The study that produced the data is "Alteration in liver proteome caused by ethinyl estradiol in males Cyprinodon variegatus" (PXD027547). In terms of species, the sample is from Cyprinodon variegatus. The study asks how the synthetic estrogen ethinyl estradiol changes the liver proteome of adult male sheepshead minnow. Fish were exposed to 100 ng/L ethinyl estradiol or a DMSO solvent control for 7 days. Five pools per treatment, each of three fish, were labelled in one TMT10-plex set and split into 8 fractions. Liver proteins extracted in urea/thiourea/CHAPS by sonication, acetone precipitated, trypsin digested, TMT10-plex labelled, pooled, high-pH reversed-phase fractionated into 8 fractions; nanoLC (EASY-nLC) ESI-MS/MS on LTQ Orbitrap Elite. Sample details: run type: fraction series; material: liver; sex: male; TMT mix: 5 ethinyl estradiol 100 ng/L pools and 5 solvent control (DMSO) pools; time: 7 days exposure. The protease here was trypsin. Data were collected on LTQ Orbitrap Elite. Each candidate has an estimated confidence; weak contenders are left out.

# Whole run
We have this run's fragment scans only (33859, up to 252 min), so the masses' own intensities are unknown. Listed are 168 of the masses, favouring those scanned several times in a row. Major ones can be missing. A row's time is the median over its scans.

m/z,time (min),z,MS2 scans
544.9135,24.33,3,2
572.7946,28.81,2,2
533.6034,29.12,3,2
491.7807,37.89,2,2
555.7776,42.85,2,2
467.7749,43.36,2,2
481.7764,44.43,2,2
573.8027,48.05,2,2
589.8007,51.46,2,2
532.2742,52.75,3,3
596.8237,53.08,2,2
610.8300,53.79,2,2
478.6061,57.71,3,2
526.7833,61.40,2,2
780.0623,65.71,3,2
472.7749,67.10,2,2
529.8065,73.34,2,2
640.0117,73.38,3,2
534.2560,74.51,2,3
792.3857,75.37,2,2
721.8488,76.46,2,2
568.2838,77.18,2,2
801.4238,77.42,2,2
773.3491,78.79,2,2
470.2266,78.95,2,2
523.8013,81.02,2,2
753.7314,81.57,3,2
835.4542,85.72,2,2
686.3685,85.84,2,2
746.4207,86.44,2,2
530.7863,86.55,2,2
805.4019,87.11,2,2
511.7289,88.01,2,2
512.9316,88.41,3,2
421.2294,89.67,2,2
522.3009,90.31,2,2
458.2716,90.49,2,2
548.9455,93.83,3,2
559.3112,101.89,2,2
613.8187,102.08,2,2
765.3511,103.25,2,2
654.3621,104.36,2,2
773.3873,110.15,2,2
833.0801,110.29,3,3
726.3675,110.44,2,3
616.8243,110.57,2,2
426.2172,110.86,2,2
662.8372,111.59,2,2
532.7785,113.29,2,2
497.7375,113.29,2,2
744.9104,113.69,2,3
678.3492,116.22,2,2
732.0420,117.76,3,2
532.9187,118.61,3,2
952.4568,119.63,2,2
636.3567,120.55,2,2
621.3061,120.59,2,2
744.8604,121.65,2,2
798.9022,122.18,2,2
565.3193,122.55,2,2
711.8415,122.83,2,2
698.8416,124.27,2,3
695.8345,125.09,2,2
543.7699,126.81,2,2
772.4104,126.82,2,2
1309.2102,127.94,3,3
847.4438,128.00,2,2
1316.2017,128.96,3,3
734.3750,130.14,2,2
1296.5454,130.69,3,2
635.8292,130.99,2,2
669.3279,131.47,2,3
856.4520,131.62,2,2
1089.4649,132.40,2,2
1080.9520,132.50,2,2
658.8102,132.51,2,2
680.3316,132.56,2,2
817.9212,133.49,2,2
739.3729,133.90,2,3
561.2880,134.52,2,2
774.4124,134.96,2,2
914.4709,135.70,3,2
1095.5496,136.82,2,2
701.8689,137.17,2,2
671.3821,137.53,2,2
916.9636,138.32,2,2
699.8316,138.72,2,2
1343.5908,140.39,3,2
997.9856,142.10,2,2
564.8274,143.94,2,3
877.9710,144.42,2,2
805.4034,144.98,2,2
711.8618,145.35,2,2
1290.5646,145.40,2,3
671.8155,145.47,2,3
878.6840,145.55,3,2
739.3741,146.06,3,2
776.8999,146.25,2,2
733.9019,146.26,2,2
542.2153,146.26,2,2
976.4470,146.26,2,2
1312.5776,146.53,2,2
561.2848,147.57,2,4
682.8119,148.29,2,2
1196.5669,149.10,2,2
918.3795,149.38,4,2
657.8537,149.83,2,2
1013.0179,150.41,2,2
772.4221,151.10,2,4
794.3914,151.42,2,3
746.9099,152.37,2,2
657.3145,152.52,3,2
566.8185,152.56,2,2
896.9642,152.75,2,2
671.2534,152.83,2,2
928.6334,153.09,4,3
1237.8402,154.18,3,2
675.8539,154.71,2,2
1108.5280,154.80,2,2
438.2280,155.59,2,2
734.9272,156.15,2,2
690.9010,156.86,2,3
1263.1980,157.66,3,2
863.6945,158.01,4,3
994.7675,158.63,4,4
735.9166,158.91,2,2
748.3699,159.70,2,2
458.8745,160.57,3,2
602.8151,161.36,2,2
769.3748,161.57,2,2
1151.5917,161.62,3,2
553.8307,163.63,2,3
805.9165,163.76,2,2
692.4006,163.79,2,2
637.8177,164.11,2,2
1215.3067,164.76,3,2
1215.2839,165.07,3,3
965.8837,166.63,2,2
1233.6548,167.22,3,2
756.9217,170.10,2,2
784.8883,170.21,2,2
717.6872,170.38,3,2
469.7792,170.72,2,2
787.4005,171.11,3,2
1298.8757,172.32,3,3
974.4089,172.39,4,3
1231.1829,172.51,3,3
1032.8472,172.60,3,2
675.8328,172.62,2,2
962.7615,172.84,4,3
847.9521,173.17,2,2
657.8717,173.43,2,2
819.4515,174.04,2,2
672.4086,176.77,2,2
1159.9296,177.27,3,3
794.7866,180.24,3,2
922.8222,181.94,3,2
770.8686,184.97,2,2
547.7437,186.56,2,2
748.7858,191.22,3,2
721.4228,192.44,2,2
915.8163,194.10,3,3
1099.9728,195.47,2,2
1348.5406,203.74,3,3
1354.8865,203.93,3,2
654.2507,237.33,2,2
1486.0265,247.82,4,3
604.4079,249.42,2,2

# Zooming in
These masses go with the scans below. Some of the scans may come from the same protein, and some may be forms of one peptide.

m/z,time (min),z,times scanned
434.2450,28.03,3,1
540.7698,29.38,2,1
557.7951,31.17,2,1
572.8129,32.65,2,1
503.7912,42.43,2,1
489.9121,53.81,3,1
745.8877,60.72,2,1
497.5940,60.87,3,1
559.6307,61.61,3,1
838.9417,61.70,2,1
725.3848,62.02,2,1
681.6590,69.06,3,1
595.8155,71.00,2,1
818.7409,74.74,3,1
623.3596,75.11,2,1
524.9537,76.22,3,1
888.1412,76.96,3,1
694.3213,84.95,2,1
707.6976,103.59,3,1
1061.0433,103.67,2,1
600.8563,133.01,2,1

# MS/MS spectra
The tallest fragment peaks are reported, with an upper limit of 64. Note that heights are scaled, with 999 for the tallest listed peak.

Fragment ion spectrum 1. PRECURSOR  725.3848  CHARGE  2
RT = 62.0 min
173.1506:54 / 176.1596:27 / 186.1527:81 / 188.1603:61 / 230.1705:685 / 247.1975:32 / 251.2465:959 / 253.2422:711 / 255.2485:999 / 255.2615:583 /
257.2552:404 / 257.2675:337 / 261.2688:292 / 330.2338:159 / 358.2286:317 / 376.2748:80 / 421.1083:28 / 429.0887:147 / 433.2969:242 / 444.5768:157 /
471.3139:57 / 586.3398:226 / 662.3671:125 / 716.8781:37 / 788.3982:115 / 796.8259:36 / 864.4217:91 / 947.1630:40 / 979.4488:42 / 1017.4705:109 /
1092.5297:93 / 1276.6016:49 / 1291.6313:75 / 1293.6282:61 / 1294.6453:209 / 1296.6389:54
Assignment: [TMT6plex]-QLDSDNDGK[TMT6plex] - 99%
From: S100 calcium binding protein U (A0A3Q2EBL7)
Marked peaks: [(230.1705, "intact tag"), (330.2338, "a1"), (358.2286, "b1"), (376.2748, "y1"), (433.2969, "y2"), (471.3139, "b2"), (586.3398, "b3"), (662.3671, "y4"), (716.8781, "precursor-NH3^2"), (788.3982, "b5"), (864.4217, "y6"), (979.4488, "y7"), (1017.4705, "b7"), (1092.5297, "y8")]

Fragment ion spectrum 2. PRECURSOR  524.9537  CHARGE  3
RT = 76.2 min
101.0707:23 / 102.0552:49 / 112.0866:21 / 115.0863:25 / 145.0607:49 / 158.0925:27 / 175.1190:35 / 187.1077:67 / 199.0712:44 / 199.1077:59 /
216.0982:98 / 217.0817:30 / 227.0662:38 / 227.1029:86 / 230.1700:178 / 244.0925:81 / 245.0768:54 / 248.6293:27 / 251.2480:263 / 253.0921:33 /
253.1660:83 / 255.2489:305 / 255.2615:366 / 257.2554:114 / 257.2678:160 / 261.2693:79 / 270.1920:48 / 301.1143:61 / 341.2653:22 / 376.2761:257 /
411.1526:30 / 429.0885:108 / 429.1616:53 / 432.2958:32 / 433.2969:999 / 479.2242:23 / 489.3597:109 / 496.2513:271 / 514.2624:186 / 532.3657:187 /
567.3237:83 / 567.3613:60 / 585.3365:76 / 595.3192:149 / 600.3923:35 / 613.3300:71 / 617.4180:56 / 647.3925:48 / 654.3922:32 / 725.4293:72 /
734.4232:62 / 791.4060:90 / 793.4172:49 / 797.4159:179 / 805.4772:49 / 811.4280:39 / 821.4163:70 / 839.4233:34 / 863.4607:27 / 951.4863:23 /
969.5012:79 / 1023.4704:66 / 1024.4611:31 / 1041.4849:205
Assignment: EDLRVPESDVGK[TMT6plex] - 99%
From: Eukaryotic translation initiation factor 5A (A0A3Q2D3X4)
Marked peaks: [(102.0552, "a1"), (112.0866, "imm(R-NH3)"), (199.1077, "PE-CO internal"), (217.0817, "a2"), (227.0662, "b2-H2O"), (227.1029, "PE internal"), (230.1700, "intact tag"), (245.0768, "b2"), (248.6293, "b4-H2O^2"), (270.1920, "LR internal"), (376.2761, "y1"), (429.1616, "PESD internal"), (433.2969, "y2"), (496.2513, "b4-H2O"), (514.2624, "b4"), (532.3657, "y3"), (585.3365, "a5"), (595.3192, "b5-H2O"), (613.3300, "b5"), (647.3925, "y4"), (734.4232, "y5"), (811.4280, "a7"), (821.4163, "b7-H2O"), (839.4233, "b7"), (863.4607, "y6"), (1023.4704, "b9-H2O"), (1024.4611, "b9-NH3"), (1041.4849, "b9")]

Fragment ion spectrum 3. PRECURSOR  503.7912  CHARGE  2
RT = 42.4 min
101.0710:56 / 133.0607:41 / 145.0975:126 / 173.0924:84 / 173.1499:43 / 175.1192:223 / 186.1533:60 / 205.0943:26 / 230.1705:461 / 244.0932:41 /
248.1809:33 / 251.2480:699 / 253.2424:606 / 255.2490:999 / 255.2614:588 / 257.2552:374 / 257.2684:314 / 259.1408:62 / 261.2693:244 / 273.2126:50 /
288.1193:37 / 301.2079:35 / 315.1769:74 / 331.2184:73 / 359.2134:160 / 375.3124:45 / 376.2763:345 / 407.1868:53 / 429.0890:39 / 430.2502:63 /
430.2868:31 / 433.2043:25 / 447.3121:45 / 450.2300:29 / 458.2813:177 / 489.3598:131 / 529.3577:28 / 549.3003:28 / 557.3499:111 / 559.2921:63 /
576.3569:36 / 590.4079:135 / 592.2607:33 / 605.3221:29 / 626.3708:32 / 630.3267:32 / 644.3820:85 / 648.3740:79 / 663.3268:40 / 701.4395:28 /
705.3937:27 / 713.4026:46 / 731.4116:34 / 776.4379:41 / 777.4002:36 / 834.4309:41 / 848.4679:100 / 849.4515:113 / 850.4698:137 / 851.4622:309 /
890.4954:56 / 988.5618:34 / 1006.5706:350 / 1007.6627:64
Assignment: [TMT6plex]-EVVSSTR - 90%
From: Staphylococcal nuclease domain-containing protein (A0A3Q2CS05)
Marked peaks: [(175.1192, "y1"), (230.1705, "intact tag"), (259.1408, "y2-NH3"), (331.2184, "a1"), (359.2134, "b1"), (430.2868, "a2"), (433.2043, "y4-NH3"), (450.2300, "y4"), (458.2813, "b2"), (529.3577, "a3"), (549.3003, "y5"), (557.3499, "b3"), (626.3708, "b4-H2O"), (644.3820, "b4"), (648.3740, "y6"), (713.4026, "b5-H2O"), (731.4116, "b5"), (1006.5706, "precursor")]

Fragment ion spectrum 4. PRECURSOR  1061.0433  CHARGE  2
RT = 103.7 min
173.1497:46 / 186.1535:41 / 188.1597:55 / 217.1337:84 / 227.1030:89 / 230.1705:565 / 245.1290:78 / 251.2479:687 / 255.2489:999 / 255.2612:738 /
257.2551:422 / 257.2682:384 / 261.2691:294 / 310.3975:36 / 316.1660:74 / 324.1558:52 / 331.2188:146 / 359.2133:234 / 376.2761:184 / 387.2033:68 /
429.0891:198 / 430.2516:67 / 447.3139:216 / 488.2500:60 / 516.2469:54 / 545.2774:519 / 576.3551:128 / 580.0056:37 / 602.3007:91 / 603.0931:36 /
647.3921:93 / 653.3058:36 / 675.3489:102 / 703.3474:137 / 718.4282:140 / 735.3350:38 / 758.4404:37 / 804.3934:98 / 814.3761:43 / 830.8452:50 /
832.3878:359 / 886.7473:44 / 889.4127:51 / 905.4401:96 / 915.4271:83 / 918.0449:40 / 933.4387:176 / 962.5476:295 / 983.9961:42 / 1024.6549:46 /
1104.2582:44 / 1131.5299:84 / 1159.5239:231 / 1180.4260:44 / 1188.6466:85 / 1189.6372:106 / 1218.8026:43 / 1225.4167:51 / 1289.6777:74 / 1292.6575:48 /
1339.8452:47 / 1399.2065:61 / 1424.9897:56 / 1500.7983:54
Assignment: [TMT6plex]-EADGTETPEPFAAEAK[TMT6plex] - 99%
From: Staphylococcal nuclease domain-containing protein (A0A3Q2CS05)
Marked peaks: [(230.1705, "intact tag"), (316.1660, "PFA internal"), (324.1558, "PEP internal"), (331.2188, "a1"), (359.2133, "b1"), (376.2761, "y1"), (387.2033, "PFAA internal"), (430.2516, "b2"), (447.3139, "y2"), (516.2469, "PFAAE internal"), (545.2774, "b3"), (576.3551, "y3"), (602.3007, "b4"), (647.3921, "y4"), (675.3489, "a5"), (703.3474, "b5"), (718.4282, "y5"), (804.3934, "a6"), (814.3761, "b6-H2O"), (832.3878, "b6"), (905.4401, "a7"), (915.4271, "b7-H2O"), (933.4387, "b7"), (962.5476, "y7"), (1131.5299, "a9"), (1159.5239, "b9"), (1188.6466, "y9")]

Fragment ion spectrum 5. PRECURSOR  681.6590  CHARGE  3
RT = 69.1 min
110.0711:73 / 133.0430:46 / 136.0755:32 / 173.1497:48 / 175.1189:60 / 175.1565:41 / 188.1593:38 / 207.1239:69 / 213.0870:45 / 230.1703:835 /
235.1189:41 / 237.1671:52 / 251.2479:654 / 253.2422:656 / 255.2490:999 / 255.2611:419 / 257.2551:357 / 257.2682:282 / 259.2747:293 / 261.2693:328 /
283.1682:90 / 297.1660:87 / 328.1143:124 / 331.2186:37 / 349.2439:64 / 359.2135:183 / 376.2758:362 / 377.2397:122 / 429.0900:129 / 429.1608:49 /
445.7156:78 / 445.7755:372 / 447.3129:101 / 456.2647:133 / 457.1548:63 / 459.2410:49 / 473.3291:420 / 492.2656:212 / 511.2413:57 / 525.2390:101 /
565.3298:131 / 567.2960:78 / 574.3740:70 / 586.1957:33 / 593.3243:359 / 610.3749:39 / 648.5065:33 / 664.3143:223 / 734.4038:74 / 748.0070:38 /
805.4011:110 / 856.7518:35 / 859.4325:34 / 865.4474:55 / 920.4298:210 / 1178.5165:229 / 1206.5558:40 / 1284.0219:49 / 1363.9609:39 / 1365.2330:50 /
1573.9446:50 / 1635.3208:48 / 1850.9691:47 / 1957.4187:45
Assignment: [TMT6plex]-EPHPDDEEMC[Carbamidomethyl]TPK[TMT6plex] - 99%
From: Solute carrier family 38 member 4 (A0A3Q2E8X7)
Marked peaks: [(110.0711, "imm(H)"), (133.0430, "imm(C(cam))"), (230.1703, "intact tag"), (237.1671, "y2^2"), (297.1660, "b3^2"), (328.1143, "PDD internal"), (331.2186, "a1"), (359.2135, "b1"), (376.2758, "y1"), (456.2647, "b2"), (457.1548, "PDDE internal"), (473.3291, "y2"), (525.2390, "b7^2"), (565.3298, "a3"), (574.3740, "y3"), (586.1957, "PDDEE internal"), (593.3243, "b3"), (734.4038, "y4"), (805.4011, "b5"), (865.4474, "y5"), (920.4298, "b6"), (1178.5165, "b8")]

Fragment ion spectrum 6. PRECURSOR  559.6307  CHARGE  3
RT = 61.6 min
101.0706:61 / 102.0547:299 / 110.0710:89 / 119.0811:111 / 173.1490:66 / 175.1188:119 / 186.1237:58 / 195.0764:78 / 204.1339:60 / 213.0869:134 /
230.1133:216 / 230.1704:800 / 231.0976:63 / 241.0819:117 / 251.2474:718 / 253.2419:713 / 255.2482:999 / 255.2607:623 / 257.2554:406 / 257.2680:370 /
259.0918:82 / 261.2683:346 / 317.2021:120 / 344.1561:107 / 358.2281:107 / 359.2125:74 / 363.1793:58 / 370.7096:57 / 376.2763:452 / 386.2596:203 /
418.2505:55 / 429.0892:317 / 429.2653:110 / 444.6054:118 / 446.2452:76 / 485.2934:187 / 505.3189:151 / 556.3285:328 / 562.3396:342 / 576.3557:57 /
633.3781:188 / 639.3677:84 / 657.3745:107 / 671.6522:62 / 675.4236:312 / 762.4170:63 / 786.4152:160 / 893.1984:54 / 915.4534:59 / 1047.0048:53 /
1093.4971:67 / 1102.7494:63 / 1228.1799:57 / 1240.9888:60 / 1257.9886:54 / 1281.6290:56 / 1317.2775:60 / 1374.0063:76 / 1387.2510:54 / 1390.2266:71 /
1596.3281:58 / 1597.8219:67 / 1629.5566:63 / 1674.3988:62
Assignment: [TMT6plex]-SPAATEEEGAEK[TMT6plex] - 99%
From: S100 calcium binding protein U (A0A3Q2EBL7)
Marked peaks: [(102.0547, "imm(E)"), (230.1704, "intact tag"), (317.2021, "b1"), (376.2763, "y1"), (386.2596, "a2"), (485.2934, "b3"), (505.3189, "y2"), (556.3285, "b4"), (576.3557, "y3"), (633.3781, "y4"), (639.3677, "b5-H2O"), (657.3745, "b5"), (762.4170, "y5"), (786.4152, "b6"), (915.4534, "b7")]

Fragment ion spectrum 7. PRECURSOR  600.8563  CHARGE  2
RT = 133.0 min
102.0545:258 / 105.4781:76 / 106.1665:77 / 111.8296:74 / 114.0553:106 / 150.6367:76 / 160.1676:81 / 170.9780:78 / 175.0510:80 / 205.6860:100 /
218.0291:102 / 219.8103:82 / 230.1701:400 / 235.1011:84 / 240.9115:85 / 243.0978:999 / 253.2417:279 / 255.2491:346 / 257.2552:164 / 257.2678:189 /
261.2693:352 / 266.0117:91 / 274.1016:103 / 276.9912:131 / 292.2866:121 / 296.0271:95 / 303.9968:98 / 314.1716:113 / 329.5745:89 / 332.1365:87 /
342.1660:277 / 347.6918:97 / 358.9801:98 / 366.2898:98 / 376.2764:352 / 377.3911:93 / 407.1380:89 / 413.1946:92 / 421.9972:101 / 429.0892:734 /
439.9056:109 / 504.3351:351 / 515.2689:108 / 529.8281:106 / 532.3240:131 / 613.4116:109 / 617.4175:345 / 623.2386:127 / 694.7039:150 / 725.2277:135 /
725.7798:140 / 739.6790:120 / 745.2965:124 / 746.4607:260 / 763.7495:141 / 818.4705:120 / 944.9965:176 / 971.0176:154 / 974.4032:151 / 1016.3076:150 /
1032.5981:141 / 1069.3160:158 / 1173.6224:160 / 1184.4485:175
Assignment: [Acetyl]-AEVIELQK[TMT6plex] - 99%
From: SAP domain-containing ribonucleoprotein (A0A3Q2CTR2)
Marked peaks: [(102.0545, "imm(E)"), (114.0553, "b1"), (230.1701, "intact tag"), (243.0978, "b2"), (314.1716, "a3"), (342.1660, "b3"), (376.2764, "y1"), (504.3351, "y2"), (617.4175, "y3"), (746.4607, "y4")]

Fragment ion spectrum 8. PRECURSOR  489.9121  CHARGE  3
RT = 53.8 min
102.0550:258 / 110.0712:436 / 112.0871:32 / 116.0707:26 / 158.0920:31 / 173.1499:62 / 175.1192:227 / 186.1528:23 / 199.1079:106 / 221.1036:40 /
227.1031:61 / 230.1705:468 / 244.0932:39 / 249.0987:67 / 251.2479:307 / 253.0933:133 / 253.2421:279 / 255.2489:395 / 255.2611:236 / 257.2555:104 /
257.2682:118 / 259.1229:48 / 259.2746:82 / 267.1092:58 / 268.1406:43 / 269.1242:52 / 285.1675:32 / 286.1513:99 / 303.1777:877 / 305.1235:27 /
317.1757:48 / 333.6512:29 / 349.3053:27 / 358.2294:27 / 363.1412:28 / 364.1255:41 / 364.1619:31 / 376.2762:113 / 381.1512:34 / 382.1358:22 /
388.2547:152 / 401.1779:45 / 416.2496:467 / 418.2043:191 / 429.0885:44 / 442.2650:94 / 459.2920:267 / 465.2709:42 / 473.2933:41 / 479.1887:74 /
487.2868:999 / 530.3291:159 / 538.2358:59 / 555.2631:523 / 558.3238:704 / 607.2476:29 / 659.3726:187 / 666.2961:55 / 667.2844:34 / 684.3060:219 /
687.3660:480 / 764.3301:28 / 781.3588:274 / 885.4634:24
Assignment: [TMT6plex]-WAAEPEHDQR - 99%
From: Cytochrome c1, heme protein, mitochondrial (A0A3Q2GAD7)
Marked peaks: [(102.0550, "imm(E)"), (110.0712, "imm(H)"), (112.0871, "imm(R-NH3)"), (158.0920, "y1-NH3"), (175.1192, "y1"), (199.1079, "EP-CO internal"), (227.1031, "EP internal"), (230.1705, "intact tag"), (244.0932, "DQ internal"), (249.0987, "EH-H2O internal"), (253.0933, "HD internal"), (267.1092, "EH internal"), (285.1675, "y2-H2O"), (286.1513, "y2-NH3"), (303.1777, "y2"), (333.6512, "y5-H2O^2"), (364.1255, "EHD-H2O internal"), (364.1619, "PEH internal"), (381.1512, "HDQ internal"), (382.1358, "EHD internal"), (388.2547, "a1"), (401.1779, "y3-NH3"), (416.2496, "b1"), (418.2043, "y3"), (459.2920, "a2"), (479.1887, "PEHD internal"), (487.2868, "b2"), (530.3291, "a3"), (538.2358, "y4-NH3"), (555.2631, "y4"), (558.3238, "b3"), (607.2476, "PEHDQ internal"), (659.3726, "a4"), (666.2961, "y5-H2O"), (667.2844, "y5-NH3"), (684.3060, "y5"), (687.3660, "b4"), (764.3301, "y6-NH3"), (781.3588, "y6")]

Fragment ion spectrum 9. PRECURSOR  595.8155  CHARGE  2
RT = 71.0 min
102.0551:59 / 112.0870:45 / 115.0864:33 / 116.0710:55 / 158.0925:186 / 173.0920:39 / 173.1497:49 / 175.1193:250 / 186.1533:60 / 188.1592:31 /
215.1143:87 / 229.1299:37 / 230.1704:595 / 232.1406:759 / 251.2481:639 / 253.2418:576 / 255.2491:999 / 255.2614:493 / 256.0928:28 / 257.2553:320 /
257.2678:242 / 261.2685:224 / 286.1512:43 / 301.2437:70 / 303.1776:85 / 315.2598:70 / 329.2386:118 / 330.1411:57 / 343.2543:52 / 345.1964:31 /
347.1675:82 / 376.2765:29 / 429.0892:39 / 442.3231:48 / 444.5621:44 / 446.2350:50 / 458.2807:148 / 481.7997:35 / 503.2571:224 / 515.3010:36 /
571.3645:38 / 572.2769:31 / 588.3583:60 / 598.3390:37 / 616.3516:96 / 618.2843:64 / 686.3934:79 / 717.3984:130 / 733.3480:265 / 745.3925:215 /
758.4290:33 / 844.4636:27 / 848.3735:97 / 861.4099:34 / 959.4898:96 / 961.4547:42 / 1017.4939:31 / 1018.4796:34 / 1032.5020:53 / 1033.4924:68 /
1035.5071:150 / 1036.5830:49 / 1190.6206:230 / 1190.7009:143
Assignment: [TMT6plex]-LDGTEVN[Deamidated]GR - 99%
From: Serine and arginine rich splicing factor 4 (A0A3Q2DQ99)
Marked peaks: [(102.0551, "imm(E)"), (112.0870, "imm(R-NH3)"), (158.0925, "y1-NH3"), (175.1193, "y1"), (215.1143, "y2-NH3"), (230.1704, "intact tag"), (232.1406, "y2"), (315.2598, "a1"), (330.1411, "y3-NH3"), (343.2543, "b1"), (347.1675, "y3"), (446.2350, "y4"), (458.2807, "b2"), (515.3010, "b3"), (588.3583, "a4"), (598.3390, "b4-H2O"), (616.3516, "b4"), (717.3984, "a5"), (733.3480, "y7"), (745.3925, "b5"), (844.4636, "b6"), (848.3735, "y8"), (959.4898, "b7"), (1190.6206, "precursor")]

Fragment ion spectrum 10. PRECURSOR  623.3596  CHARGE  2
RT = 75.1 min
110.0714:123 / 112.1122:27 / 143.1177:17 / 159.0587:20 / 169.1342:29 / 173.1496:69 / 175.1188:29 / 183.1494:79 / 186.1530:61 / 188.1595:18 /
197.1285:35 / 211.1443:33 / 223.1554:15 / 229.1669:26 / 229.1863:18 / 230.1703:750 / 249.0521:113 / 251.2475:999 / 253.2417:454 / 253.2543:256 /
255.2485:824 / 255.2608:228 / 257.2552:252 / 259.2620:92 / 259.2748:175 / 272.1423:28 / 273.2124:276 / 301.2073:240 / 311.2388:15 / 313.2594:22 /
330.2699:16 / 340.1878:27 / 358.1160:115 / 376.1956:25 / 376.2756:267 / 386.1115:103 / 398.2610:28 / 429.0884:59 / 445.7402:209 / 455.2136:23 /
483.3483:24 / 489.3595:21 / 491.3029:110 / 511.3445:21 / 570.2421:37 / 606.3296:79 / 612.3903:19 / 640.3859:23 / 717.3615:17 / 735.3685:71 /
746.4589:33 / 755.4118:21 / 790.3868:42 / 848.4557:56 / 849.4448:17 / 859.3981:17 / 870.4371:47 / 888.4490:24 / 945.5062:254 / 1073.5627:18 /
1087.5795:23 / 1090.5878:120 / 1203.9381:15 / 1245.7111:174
Assignment: [TMT6plex]-APLEDDK[TMT6plex] - 99%
From: trypsin (A0A3Q2CMR3)
Marked peaks: [(230.1703, "intact tag"), (273.2124, "a1"), (301.2073, "b1"), (340.1878, "PLE internal"), (376.2756, "y1"), (398.2610, "b2"), (455.2136, "PLED internal"), (483.3483, "a3"), (491.3029, "y2"), (511.3445, "b3"), (570.2421, "PLEDD internal"), (606.3296, "y3"), (612.3903, "a4"), (640.3859, "b4"), (717.3615, "y4-H2O"), (735.3685, "y4"), (755.4118, "b5"), (848.4557, "y5"), (870.4371, "b6"), (945.5062, "y6"), (1245.7111, "precursor")]

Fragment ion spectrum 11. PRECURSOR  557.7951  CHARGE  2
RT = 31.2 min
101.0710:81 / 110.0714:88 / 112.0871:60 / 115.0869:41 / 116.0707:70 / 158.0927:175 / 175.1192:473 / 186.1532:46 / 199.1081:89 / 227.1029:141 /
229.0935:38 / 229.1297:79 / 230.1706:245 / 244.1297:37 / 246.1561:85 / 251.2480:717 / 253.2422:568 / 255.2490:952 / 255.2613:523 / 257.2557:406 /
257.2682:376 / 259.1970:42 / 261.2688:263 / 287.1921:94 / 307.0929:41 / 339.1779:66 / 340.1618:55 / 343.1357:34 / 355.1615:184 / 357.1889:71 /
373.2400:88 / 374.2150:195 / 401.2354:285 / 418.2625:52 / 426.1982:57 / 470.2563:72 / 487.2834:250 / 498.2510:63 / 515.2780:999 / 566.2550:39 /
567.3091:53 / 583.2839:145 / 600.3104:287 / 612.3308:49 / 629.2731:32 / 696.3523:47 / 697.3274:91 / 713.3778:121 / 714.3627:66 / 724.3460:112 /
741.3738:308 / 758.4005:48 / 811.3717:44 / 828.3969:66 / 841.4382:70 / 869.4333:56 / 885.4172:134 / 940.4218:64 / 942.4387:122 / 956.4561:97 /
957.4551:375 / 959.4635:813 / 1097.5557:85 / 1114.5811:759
Assignment: [TMT6plex]-GNNPEQAR - 99%
From: Staphylococcal nuclease domain-containing protein (A0A3Q2CS05)
Marked peaks: [(101.0710, "imm(Q)"), (112.0871, "imm(R-NH3)"), (158.0927, "y1-NH3"), (175.1192, "y1"), (229.1297, "y2-NH3"), (230.1706, "intact tag"), (246.1561, "y2"), (259.1970, "a1"), (287.1921, "b1"), (355.1615, "PEQ internal"), (357.1889, "y3-NH3"), (373.2400, "a2"), (374.2150, "y3"), (401.2354, "b2"), (426.1982, "PEQA internal"), (487.2834, "a3"), (498.2510, "b3-NH3"), (515.2780, "b3"), (583.2839, "y5-NH3"), (600.3104, "y5"), (612.3308, "b4"), (697.3274, "y6-NH3"), (713.3778, "a5"), (724.3460, "b5-NH3"), (741.3738, "b5"), (811.3717, "y7-NH3"), (828.3969, "y7"), (841.4382, "a6"), (869.4333, "b6"), (1114.5811, "precursor")]

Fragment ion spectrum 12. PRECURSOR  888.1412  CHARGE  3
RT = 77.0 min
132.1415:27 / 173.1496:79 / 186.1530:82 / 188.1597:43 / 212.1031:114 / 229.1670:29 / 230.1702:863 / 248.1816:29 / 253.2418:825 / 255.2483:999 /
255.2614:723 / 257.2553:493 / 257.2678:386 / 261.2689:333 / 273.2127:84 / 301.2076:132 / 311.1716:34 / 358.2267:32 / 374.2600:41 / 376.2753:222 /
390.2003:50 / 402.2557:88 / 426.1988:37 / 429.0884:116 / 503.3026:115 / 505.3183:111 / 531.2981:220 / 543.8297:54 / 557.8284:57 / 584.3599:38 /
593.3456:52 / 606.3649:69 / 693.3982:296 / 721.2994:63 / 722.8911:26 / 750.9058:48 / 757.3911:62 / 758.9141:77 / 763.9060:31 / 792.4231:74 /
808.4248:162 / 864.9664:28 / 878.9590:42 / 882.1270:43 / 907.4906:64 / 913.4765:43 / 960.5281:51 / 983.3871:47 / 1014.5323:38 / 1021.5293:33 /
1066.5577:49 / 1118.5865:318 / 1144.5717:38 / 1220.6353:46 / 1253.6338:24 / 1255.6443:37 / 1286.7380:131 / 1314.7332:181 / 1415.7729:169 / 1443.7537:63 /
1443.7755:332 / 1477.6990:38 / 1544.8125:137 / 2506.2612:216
Assignment: [TMT6plex]-ATEPEK[TMT6plex]AEETPNVDSTEK[TMT6plex] - 99%
From: S100 calcium binding protein U (A0A3Q2EBL7)
Marked peaks: [(230.1702, "intact tag"), (273.2127, "a1"), (301.2076, "b1"), (311.1716, "PNV internal"), (374.2600, "a2"), (376.2753, "y1"), (402.2557, "b2"), (426.1988, "PNVD internal"), (503.3026, "a3"), (505.3183, "y2"), (531.2981, "b3"), (557.8284, "b6^2"), (584.3599, "PEK[TMT6plex] internal"), (593.3456, "b7^2"), (606.3649, "y3"), (693.3982, "y4"), (757.3911, "b5"), (763.9060, "b10-H2O^2"), (808.4248, "y5"), (882.1270, "precursor-H2O^3"), (907.4906, "y6"), (913.4765, "PEK[TMT6plex]AEE internal"), (1021.5293, "y7"), (1066.5577, "y15^2"), (1118.5865, "y8"), (1286.7380, "a8"), (1314.7332, "b8"), (1415.7729, "a9"), (1443.7755, "b9"), (1544.8125, "b10")]

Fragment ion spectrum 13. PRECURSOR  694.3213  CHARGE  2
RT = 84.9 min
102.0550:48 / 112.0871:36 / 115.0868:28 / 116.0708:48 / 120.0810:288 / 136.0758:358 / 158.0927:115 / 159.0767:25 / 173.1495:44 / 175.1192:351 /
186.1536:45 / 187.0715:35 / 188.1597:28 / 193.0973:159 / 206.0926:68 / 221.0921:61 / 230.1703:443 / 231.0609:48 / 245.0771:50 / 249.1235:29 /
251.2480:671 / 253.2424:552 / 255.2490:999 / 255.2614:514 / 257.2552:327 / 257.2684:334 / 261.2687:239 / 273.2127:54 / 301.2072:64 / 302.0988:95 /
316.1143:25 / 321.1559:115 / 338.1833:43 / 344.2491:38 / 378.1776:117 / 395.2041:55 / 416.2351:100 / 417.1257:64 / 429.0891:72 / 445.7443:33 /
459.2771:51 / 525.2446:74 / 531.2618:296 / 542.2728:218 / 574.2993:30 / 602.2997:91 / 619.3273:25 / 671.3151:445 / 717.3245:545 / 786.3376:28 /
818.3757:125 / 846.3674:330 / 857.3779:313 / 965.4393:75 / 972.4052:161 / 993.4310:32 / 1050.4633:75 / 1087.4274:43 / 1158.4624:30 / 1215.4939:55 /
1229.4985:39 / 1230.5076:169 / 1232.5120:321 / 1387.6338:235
Assignment: [TMT6plex]-ADDADEFGYR - 99%
From: Staphylococcal nuclease domain-containing protein (A0A3Q2CS05)
Marked peaks: [(102.0550, "imm(E)"), (112.0871, "imm(R-NH3)"), (120.0810, "imm(F)"), (136.0758, "imm(Y)"), (158.0927, "y1-NH3"), (159.0767, "DA-CO internal"), (175.1192, "y1"), (187.0715, "DA internal"), (193.0973, "GY-CO internal"), (221.0921, "GY internal"), (230.1703, "intact tag"), (231.0609, "DD internal"), (245.0771, "DE internal"), (273.2127, "a1"), (301.2072, "b1"), (302.0988, "DDA internal"), (316.1143, "ADE internal"), (321.1559, "y2-NH3"), (338.1833, "y2"), (378.1776, "y3-NH3"), (395.2041, "y3"), (416.2351, "b2"), (417.1257, "DDAD internal"), (525.2446, "y4-NH3"), (531.2618, "b3"), (542.2728, "y4"), (574.2993, "a4"), (602.2997, "b4"), (671.3151, "y5"), (717.3245, "b5"), (786.3376, "y6"), (818.3757, "a6"), (846.3674, "b6"), (857.3779, "y7"), (965.4393, "a7"), (972.4052, "y8"), (993.4310, "b7"), (1050.4633, "b8"), (1087.4274, "y9"), (1387.6338, "precursor")]

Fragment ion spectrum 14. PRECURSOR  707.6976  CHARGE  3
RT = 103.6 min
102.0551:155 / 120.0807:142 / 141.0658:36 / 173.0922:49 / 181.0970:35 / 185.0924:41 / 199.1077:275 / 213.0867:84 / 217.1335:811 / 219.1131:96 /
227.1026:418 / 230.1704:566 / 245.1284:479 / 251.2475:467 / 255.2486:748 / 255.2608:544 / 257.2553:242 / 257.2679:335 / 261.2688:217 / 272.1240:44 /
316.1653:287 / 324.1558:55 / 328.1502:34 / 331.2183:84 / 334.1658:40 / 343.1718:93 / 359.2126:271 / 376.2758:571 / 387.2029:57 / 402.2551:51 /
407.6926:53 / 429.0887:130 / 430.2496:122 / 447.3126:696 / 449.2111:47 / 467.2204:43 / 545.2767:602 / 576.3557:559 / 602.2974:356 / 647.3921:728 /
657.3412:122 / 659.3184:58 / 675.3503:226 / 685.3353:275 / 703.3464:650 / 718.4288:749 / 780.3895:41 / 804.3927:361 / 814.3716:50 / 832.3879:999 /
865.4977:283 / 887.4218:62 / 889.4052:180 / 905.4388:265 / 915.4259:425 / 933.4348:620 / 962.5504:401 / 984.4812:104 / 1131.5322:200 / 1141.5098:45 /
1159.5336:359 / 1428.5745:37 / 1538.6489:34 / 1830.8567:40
The same neutral mass as scan 4, in a different charge state and at about the same time. Recurring here: that scan's b7, b9, y1, y2, y3, y4, y5 and y7.
Assignment: [TMT6plex]-EADGTETPEPFAAEAK[TMT6plex] - 99%
From: Staphylococcal nuclease domain-containing protein (A0A3Q2CS05)
Marked peaks: [(102.0551, "imm(E)"), (120.0807, "imm(F)"), (181.0970, "TP-H2O internal"), (199.1077, "TP internal"), (217.1335, "PF-CO internal"), (219.1131, "FA internal"), (227.1026, "PE internal"), (230.1704, "intact tag"), (245.1284, "PF internal"), (272.1240, "AAE internal"), (316.1653, "PFA internal"), (324.1558, "PEP internal"), (328.1502, "ETP internal"), (331.2183, "a1"), (359.2126, "b1"), (376.2758, "y1"), (387.2029, "PFAA internal"), (402.2551, "a2"), (430.2496, "b2"), (447.3126, "y2"), (545.2767, "b3"), (576.3557, "y3"), (602.2974, "b4"), (647.3921, "y4"), (675.3503, "a5"), (685.3353, "b5-H2O"), (703.3464, "b5"), (718.4288, "y5"), (780.3895, "y13-NH3^2"), (804.3927, "a6"), (814.3716, "b6-H2O"), (832.3879, "b6"), (865.4977, "y6"), (905.4388, "a7"), (915.4259, "b7-H2O"), (933.4348, "b7"), (962.5504, "y7"), (1131.5322, "a9"), (1141.5098, "b9-H2O"), (1159.5336, "b9")]

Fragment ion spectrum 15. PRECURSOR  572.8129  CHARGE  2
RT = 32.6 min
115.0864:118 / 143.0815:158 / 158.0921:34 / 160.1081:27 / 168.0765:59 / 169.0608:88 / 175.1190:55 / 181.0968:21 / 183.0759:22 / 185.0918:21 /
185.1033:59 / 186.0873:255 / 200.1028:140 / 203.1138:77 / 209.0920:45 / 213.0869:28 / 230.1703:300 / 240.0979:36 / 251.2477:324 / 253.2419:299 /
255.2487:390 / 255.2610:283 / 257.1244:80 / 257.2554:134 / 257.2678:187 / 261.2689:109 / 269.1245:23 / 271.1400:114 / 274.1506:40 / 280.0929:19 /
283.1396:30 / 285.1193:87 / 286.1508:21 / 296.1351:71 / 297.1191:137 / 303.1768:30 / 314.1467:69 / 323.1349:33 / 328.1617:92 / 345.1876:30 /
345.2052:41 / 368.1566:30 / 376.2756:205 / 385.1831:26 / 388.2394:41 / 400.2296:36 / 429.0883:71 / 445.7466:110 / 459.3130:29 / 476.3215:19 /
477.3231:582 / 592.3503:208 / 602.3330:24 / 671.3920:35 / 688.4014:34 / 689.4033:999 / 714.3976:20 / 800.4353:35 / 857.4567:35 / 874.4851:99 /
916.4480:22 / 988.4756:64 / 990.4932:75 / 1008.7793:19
Assignment: AAQGQPDTK[TMT6plex] - 99%
From: Staphylococcal nuclease domain-containing protein (A0A3Q2CS05)
Marked peaks: [(115.0864, "a2"), (143.0815, "b2"), (230.1703, "intact tag"), (257.1244, "AQG internal"), (271.1400, "b3"), (283.1396, "GQP internal"), (314.1467, "QGQ internal"), (328.1617, "b4"), (345.2052, "y4^2"), (376.2756, "y1"), (385.1831, "AQGQ internal"), (400.2296, "y5-H2O^2"), (459.3130, "y2-H2O"), (477.3231, "y2"), (592.3503, "y3"), (671.3920, "y4-H2O"), (689.4033, "y4"), (800.4353, "y5-NH3"), (857.4567, "y6-NH3"), (874.4851, "y6")]

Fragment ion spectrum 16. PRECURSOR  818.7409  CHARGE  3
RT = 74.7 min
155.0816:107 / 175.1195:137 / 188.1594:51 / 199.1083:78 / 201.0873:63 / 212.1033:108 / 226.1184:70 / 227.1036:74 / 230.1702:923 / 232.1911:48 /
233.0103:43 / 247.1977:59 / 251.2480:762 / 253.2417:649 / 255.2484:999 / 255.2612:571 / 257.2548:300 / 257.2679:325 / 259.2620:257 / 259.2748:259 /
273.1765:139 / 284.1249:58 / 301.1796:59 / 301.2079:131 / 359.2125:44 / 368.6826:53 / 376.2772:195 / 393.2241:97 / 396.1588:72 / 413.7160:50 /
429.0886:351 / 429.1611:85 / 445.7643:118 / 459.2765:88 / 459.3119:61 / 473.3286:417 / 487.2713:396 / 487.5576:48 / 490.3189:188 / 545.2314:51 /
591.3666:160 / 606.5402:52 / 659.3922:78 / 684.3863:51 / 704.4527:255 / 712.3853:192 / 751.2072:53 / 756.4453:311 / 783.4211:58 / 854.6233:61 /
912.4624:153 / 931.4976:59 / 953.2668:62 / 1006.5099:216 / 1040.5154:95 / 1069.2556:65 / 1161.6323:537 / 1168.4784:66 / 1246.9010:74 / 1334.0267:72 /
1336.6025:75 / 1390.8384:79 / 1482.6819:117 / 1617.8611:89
Assignment: [TMT6plex]-AGEPQAEQPESDETPGEPK[TMT6plex] - 99%
From: CAAX prenyl protease (A0A3Q2GQ54)
Marked peaks: [(230.1702, "intact tag"), (301.2079, "b1"), (376.2772, "y1"), (459.2765, "a3"), (473.3286, "y2"), (487.2713, "b3"), (659.3922, "y4"), (684.3863, "a5"), (712.3853, "b5"), (756.4453, "y5"), (783.4211, "b6"), (912.4624, "b7"), (1040.5154, "b8")]

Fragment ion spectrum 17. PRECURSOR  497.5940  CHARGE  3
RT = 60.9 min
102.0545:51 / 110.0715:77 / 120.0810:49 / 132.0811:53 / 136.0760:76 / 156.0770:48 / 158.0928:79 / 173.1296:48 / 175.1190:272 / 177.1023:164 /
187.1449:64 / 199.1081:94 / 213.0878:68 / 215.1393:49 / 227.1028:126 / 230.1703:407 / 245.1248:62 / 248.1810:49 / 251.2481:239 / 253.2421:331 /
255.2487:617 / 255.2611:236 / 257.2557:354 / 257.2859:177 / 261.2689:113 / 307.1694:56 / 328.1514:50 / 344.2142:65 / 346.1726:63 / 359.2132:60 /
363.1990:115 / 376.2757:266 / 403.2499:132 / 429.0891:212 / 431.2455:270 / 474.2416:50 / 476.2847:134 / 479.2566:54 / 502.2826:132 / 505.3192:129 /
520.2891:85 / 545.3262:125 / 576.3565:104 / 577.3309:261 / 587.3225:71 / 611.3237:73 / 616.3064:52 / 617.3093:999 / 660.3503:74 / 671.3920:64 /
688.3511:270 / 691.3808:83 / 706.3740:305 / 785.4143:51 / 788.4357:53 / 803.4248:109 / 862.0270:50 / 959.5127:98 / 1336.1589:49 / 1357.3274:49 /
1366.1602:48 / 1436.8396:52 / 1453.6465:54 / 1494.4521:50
Assignment: [TMT6plex]-NSADAPETITSR - 99%
From: Histocompatibility (minor) 13 (A0A3Q2DX53)
Marked peaks: [(102.0545, "imm(E)"), (158.0928, "y1-NH3"), (175.1190, "y1"), (230.1703, "intact tag"), (245.1248, "y2-NH3"), (328.1514, "PET internal"), (344.2142, "b1"), (346.1726, "y3-NH3"), (363.1990, "y3"), (403.2499, "a2"), (431.2455, "b2"), (476.2847, "y4"), (502.2826, "b3"), (577.3309, "y5"), (617.3093, "b4"), (660.3503, "a5"), (688.3511, "b5"), (706.3740, "y6"), (803.4248, "y7")]

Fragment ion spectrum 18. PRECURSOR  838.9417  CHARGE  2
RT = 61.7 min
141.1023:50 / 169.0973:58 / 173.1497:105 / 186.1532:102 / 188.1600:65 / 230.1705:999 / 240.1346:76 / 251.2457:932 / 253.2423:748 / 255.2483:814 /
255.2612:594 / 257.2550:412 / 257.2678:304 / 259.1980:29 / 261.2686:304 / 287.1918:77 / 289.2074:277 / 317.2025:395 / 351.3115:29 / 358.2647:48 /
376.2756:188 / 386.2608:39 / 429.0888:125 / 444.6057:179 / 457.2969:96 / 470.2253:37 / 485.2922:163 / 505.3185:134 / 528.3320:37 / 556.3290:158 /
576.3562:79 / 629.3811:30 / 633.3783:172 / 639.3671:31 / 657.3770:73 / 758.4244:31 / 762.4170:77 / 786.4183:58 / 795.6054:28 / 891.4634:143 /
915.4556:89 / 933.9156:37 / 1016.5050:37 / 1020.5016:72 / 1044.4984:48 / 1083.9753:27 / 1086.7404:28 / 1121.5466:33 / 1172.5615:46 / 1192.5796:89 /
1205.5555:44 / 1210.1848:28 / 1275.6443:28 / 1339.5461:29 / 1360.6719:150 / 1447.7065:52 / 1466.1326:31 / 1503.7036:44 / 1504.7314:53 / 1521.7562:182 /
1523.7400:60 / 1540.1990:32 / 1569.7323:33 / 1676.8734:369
The same neutral mass as scan 6, in a different charge state and at about the same time. Shared peaks include scan 6's b5, b6, b7, y1, y2, y3, y4 and y5.
Assignment: [TMT6plex]-SPAATEEEGAEK[TMT6plex] - 99%
From: S100 calcium binding protein U (A0A3Q2EBL7)
Marked peaks: [(230.1705, "intact tag"), (240.1346, "PAA internal"), (289.2074, "a1"), (317.2025, "b1"), (358.2647, "y1-H2O"), (376.2756, "y1"), (386.2608, "a2"), (457.2969, "a3"), (470.2253, "PAATE internal"), (485.2922, "b3"), (505.3185, "y2"), (528.3320, "a4"), (556.3290, "b4"), (576.3562, "y3"), (629.3811, "a5"), (633.3783, "y4"), (639.3671, "b5-H2O"), (657.3770, "b5"), (758.4244, "a6"), (762.4170, "y5"), (786.4183, "b6"), (891.4634, "y6"), (915.4556, "b7"), (1016.5050, "a8"), (1020.5016, "y7"), (1044.4984, "b8"), (1121.5466, "y8"), (1172.5615, "b10"), (1192.5796, "y9"), (1360.6719, "y11"), (1676.8734, "precursor")]

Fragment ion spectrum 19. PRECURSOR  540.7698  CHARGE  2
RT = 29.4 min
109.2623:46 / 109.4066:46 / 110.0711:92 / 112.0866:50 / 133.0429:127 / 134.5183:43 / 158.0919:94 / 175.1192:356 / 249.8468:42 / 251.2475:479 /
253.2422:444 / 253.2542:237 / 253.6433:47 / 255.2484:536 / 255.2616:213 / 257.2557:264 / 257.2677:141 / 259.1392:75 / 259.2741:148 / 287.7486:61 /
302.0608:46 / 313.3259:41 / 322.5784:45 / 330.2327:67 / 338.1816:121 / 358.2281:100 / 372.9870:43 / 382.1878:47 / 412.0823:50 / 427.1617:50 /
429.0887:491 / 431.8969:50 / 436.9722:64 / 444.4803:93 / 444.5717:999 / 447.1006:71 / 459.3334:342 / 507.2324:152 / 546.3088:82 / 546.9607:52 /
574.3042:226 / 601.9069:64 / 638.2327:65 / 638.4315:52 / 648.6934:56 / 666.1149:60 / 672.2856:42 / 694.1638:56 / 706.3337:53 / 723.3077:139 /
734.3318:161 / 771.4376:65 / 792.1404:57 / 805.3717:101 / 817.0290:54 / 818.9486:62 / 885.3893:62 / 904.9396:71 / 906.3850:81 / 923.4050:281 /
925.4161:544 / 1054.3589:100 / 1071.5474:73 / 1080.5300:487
Assignment: [TMT6plex]-QSEC[Carbamidomethyl]ATR - 90%
From: Trafficking protein particle complex subunit 11 (A0A3Q2DCW3)
Marked peaks: [(112.0866, "imm(R-NH3)"), (133.0429, "imm(C(cam))"), (158.0919, "y1-NH3"), (175.1192, "y1"), (259.1392, "y2-NH3"), (330.2327, "a1"), (358.2281, "b1"), (507.2324, "y4"), (546.3088, "a3"), (574.3042, "b3"), (706.3337, "a4"), (723.3077, "y6"), (734.3318, "b4"), (805.3717, "b5"), (1080.5300, "precursor")]

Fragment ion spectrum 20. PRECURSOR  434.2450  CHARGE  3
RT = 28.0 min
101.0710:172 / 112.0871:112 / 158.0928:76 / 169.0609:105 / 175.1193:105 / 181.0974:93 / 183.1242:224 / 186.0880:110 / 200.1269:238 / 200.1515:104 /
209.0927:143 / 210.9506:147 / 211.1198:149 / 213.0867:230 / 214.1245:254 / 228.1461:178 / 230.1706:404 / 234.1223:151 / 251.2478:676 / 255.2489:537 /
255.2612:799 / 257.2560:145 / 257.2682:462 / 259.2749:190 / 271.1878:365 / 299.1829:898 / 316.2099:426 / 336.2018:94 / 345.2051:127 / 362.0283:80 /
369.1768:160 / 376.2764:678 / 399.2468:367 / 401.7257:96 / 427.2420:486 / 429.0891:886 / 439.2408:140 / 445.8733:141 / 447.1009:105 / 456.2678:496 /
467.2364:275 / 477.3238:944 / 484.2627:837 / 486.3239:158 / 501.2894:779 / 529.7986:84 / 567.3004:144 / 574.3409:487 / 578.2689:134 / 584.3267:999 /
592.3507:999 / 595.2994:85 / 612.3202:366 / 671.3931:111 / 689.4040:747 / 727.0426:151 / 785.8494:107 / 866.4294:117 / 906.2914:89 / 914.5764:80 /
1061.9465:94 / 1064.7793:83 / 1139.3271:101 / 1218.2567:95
Against scan 15, the neutral mass is about 156.10 Da heavier. Recurring here: scan 15's y1, y2, y3, y4 and y4^2. Shifted by that mass: that scan's b2 to 299.1829 (b3 here), b3 to 427.2420 (b4 here), b4 to 484.2627 (b5 here).
Assignment: RAAQGQPDTK[TMT6plex] - 99%
From: Staphylococcal nuclease domain-containing protein (A0A3Q2CS05)
Marked peaks: [(101.0710, "imm(Q)"), (112.0871, "imm(R-NH3)"), (158.0928, "QG-CO internal"), (186.0880, "QG internal"), (200.1515, "a2"), (211.1198, "b2-NH3"), (213.0867, "PD internal"), (214.1245, "b4^2"), (228.1461, "b2"), (230.1706, "intact tag"), (234.1223, "b5-NH3^2"), (271.1878, "a3"), (299.1829, "b3"), (336.2018, "y4-H2O^2"), (345.2051, "y4^2"), (376.2764, "y1"), (399.2468, "a4"), (427.2420, "b4"), (456.2678, "a5"), (467.2364, "b5-NH3"), (477.3238, "y2"), (484.2627, "b5"), (574.3409, "y3-H2O"), (584.3267, "a6"), (592.3507, "y3"), (595.2994, "b6-NH3"), (612.3202, "b6"), (671.3931, "y4-H2O"), (689.4040, "y4")]

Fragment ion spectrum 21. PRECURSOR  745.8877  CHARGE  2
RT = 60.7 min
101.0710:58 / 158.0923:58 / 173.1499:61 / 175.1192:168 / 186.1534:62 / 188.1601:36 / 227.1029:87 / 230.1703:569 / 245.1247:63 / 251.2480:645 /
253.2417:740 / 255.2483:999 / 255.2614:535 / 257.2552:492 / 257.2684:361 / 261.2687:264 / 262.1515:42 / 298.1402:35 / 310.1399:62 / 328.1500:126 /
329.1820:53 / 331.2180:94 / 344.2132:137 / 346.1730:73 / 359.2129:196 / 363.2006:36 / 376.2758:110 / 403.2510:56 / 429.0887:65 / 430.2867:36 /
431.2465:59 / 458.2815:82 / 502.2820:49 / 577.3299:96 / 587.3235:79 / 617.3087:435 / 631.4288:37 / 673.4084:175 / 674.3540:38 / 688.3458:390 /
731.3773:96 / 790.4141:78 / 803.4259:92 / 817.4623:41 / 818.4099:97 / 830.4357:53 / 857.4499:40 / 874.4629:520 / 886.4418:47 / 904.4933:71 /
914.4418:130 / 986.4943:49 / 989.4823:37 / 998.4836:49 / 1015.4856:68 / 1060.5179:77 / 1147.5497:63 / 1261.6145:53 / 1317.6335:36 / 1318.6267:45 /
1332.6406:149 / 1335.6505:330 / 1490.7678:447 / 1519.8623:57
The same neutral mass as scan 17, at another charge and at about the same time. Recurring here: scan 17's b2, b3, b4, b5, y1, y3, y5 and y7.
Assignment: [TMT6plex]-NSADAPETITSR - 99%
From: Histocompatibility (minor) 13 (A0A3Q2DX53)
Marked peaks: [(158.0923, "y1-NH3"), (175.1192, "y1"), (230.1703, "intact tag"), (245.1247, "y2-NH3"), (262.1515, "y2"), (298.1402, "APE internal"), (310.1399, "PET-H2O internal"), (328.1500, "PET internal"), (344.2132, "b1"), (346.1730, "y3-NH3"), (363.2006, "y3"), (403.2510, "a2"), (431.2465, "b2"), (502.2820, "b3"), (577.3299, "y5"), (617.3087, "b4"), (688.3458, "b5"), (803.4259, "y7"), (874.4629, "y8"), (886.4418, "a7"), (914.4418, "b7"), (989.4823, "y9"), (1015.4856, "b8"), (1060.5179, "y10"), (1147.5497, "y11"), (1490.7678, "precursor")]
Likely also present: [TMT6plex]-EVESGSPAEK[TMT6plex], charge 2, m/z 745.91; its peaks: y1 376.2758, b2 458.2815, b3 587.3235, y4 673.4084, b4 674.3540, b5 731.3773, y6 817.4623, b6 818.4099, y7 904.4933, b8 986.4943

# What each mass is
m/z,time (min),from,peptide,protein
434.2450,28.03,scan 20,RAAQGQPDTK[TMT6plex],Staphylococcal nuclease domain-containing protein (A0A3Q2CS05)
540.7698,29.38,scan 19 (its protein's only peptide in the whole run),[TMT6plex]-QSEC[Carbamidomethyl]ATR,Trafficking protein particle complex subunit 11 (A0A3Q2DCW3) (rests on one peptide)
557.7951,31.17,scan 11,[TMT6plex]-GNNPEQAR,Staphylococcal nuclease domain-containing protein (A0A3Q2CS05)
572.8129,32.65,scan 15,AAQGQPDTK[TMT6plex],Staphylococcal nuclease domain-containing protein (A0A3Q2CS05)
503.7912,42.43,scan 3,[TMT6plex]-EVVSSTR,Staphylococcal nuclease domain-containing protein (A0A3Q2CS05)
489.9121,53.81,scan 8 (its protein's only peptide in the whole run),[TMT6plex]-WAAEPEHDQR,"Cytochrome c1, heme protein, mitochondrial (A0A3Q2GAD7) (rests on one peptide)"
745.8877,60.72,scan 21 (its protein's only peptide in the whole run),[TMT6plex]-NSADAPETITSR,Histocompatibility (minor) 13 (A0A3Q2DX53) (rests on one peptide)
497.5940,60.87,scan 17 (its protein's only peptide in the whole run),[TMT6plex]-NSADAPETITSR,Histocompatibility (minor) 13 (A0A3Q2DX53) (rests on one peptide)
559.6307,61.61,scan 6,[TMT6plex]-SPAATEEEGAEK[TMT6plex],S100 calcium binding protein U (A0A3Q2EBL7)
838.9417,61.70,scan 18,[TMT6plex]-SPAATEEEGAEK[TMT6plex],S100 calcium binding protein U (A0A3Q2EBL7)
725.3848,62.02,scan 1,[TMT6plex]-QLDSDNDGK[TMT6plex],S100 calcium binding protein U (A0A3Q2EBL7)
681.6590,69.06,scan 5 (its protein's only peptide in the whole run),[TMT6plex]-EPHPDDEEMC[Carbamidomethyl]TPK[TMT6plex],Solute carrier family 38 member 4 (A0A3Q2E8X7) (rests on one peptide)
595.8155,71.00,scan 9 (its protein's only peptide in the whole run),[TMT6plex]-LDGTEVN[Deamidated]GR,Serine and arginine rich splicing factor 4 (A0A3Q2DQ99) (rests on one peptide)
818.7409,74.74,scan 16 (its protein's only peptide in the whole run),[TMT6plex]-AGEPQAEQPESDETPGEPK[TMT6plex],CAAX prenyl protease (A0A3Q2GQ54) (rests on one peptide)
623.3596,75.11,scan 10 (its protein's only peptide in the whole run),[TMT6plex]-APLEDDK[TMT6plex],trypsin (A0A3Q2CMR3) (rests on one peptide)
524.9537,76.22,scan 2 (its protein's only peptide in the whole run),EDLRVPESDVGK[TMT6plex],Eukaryotic translation initiation factor 5A (A0A3Q2D3X4) (rests on one peptide)
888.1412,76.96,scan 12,[TMT6plex]-ATEPEK[TMT6plex]AEETPNVDSTEK[TMT6plex],S100 calcium binding protein U (A0A3Q2EBL7)
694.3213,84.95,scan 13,[TMT6plex]-ADDADEFGYR,Staphylococcal nuclease domain-containing protein (A0A3Q2CS05)
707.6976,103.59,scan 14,[TMT6plex]-EADGTETPEPFAAEAK[TMT6plex],Staphylococcal nuclease domain-containing protein (A0A3Q2CS05)
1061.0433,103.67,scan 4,[TMT6plex]-EADGTETPEPFAAEAK[TMT6plex],Staphylococcal nuclease domain-containing protein (A0A3Q2CS05)
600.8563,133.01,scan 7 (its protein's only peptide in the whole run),[Acetyl]-AEVIELQK[TMT6plex],SAP domain-containing ribonucleoprotein (A0A3Q2CTR2) (rests on one peptide)

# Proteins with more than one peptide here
- Scans 1, 6, 12 and 18: 3 peptides of S100 calcium binding protein U (A0A3Q2EBL7). These scans cover residues 54-62 and 178-207 of its 213 residues.
- Scans 3, 4, 11, 13, 14, 15 and 20: 6 peptides of Staphylococcal nuclease domain-containing protein (A0A3Q2CS05). These scans cover residues 61-70, 141-148, 234-249, 771-777 and 901-910 of its 911 residues.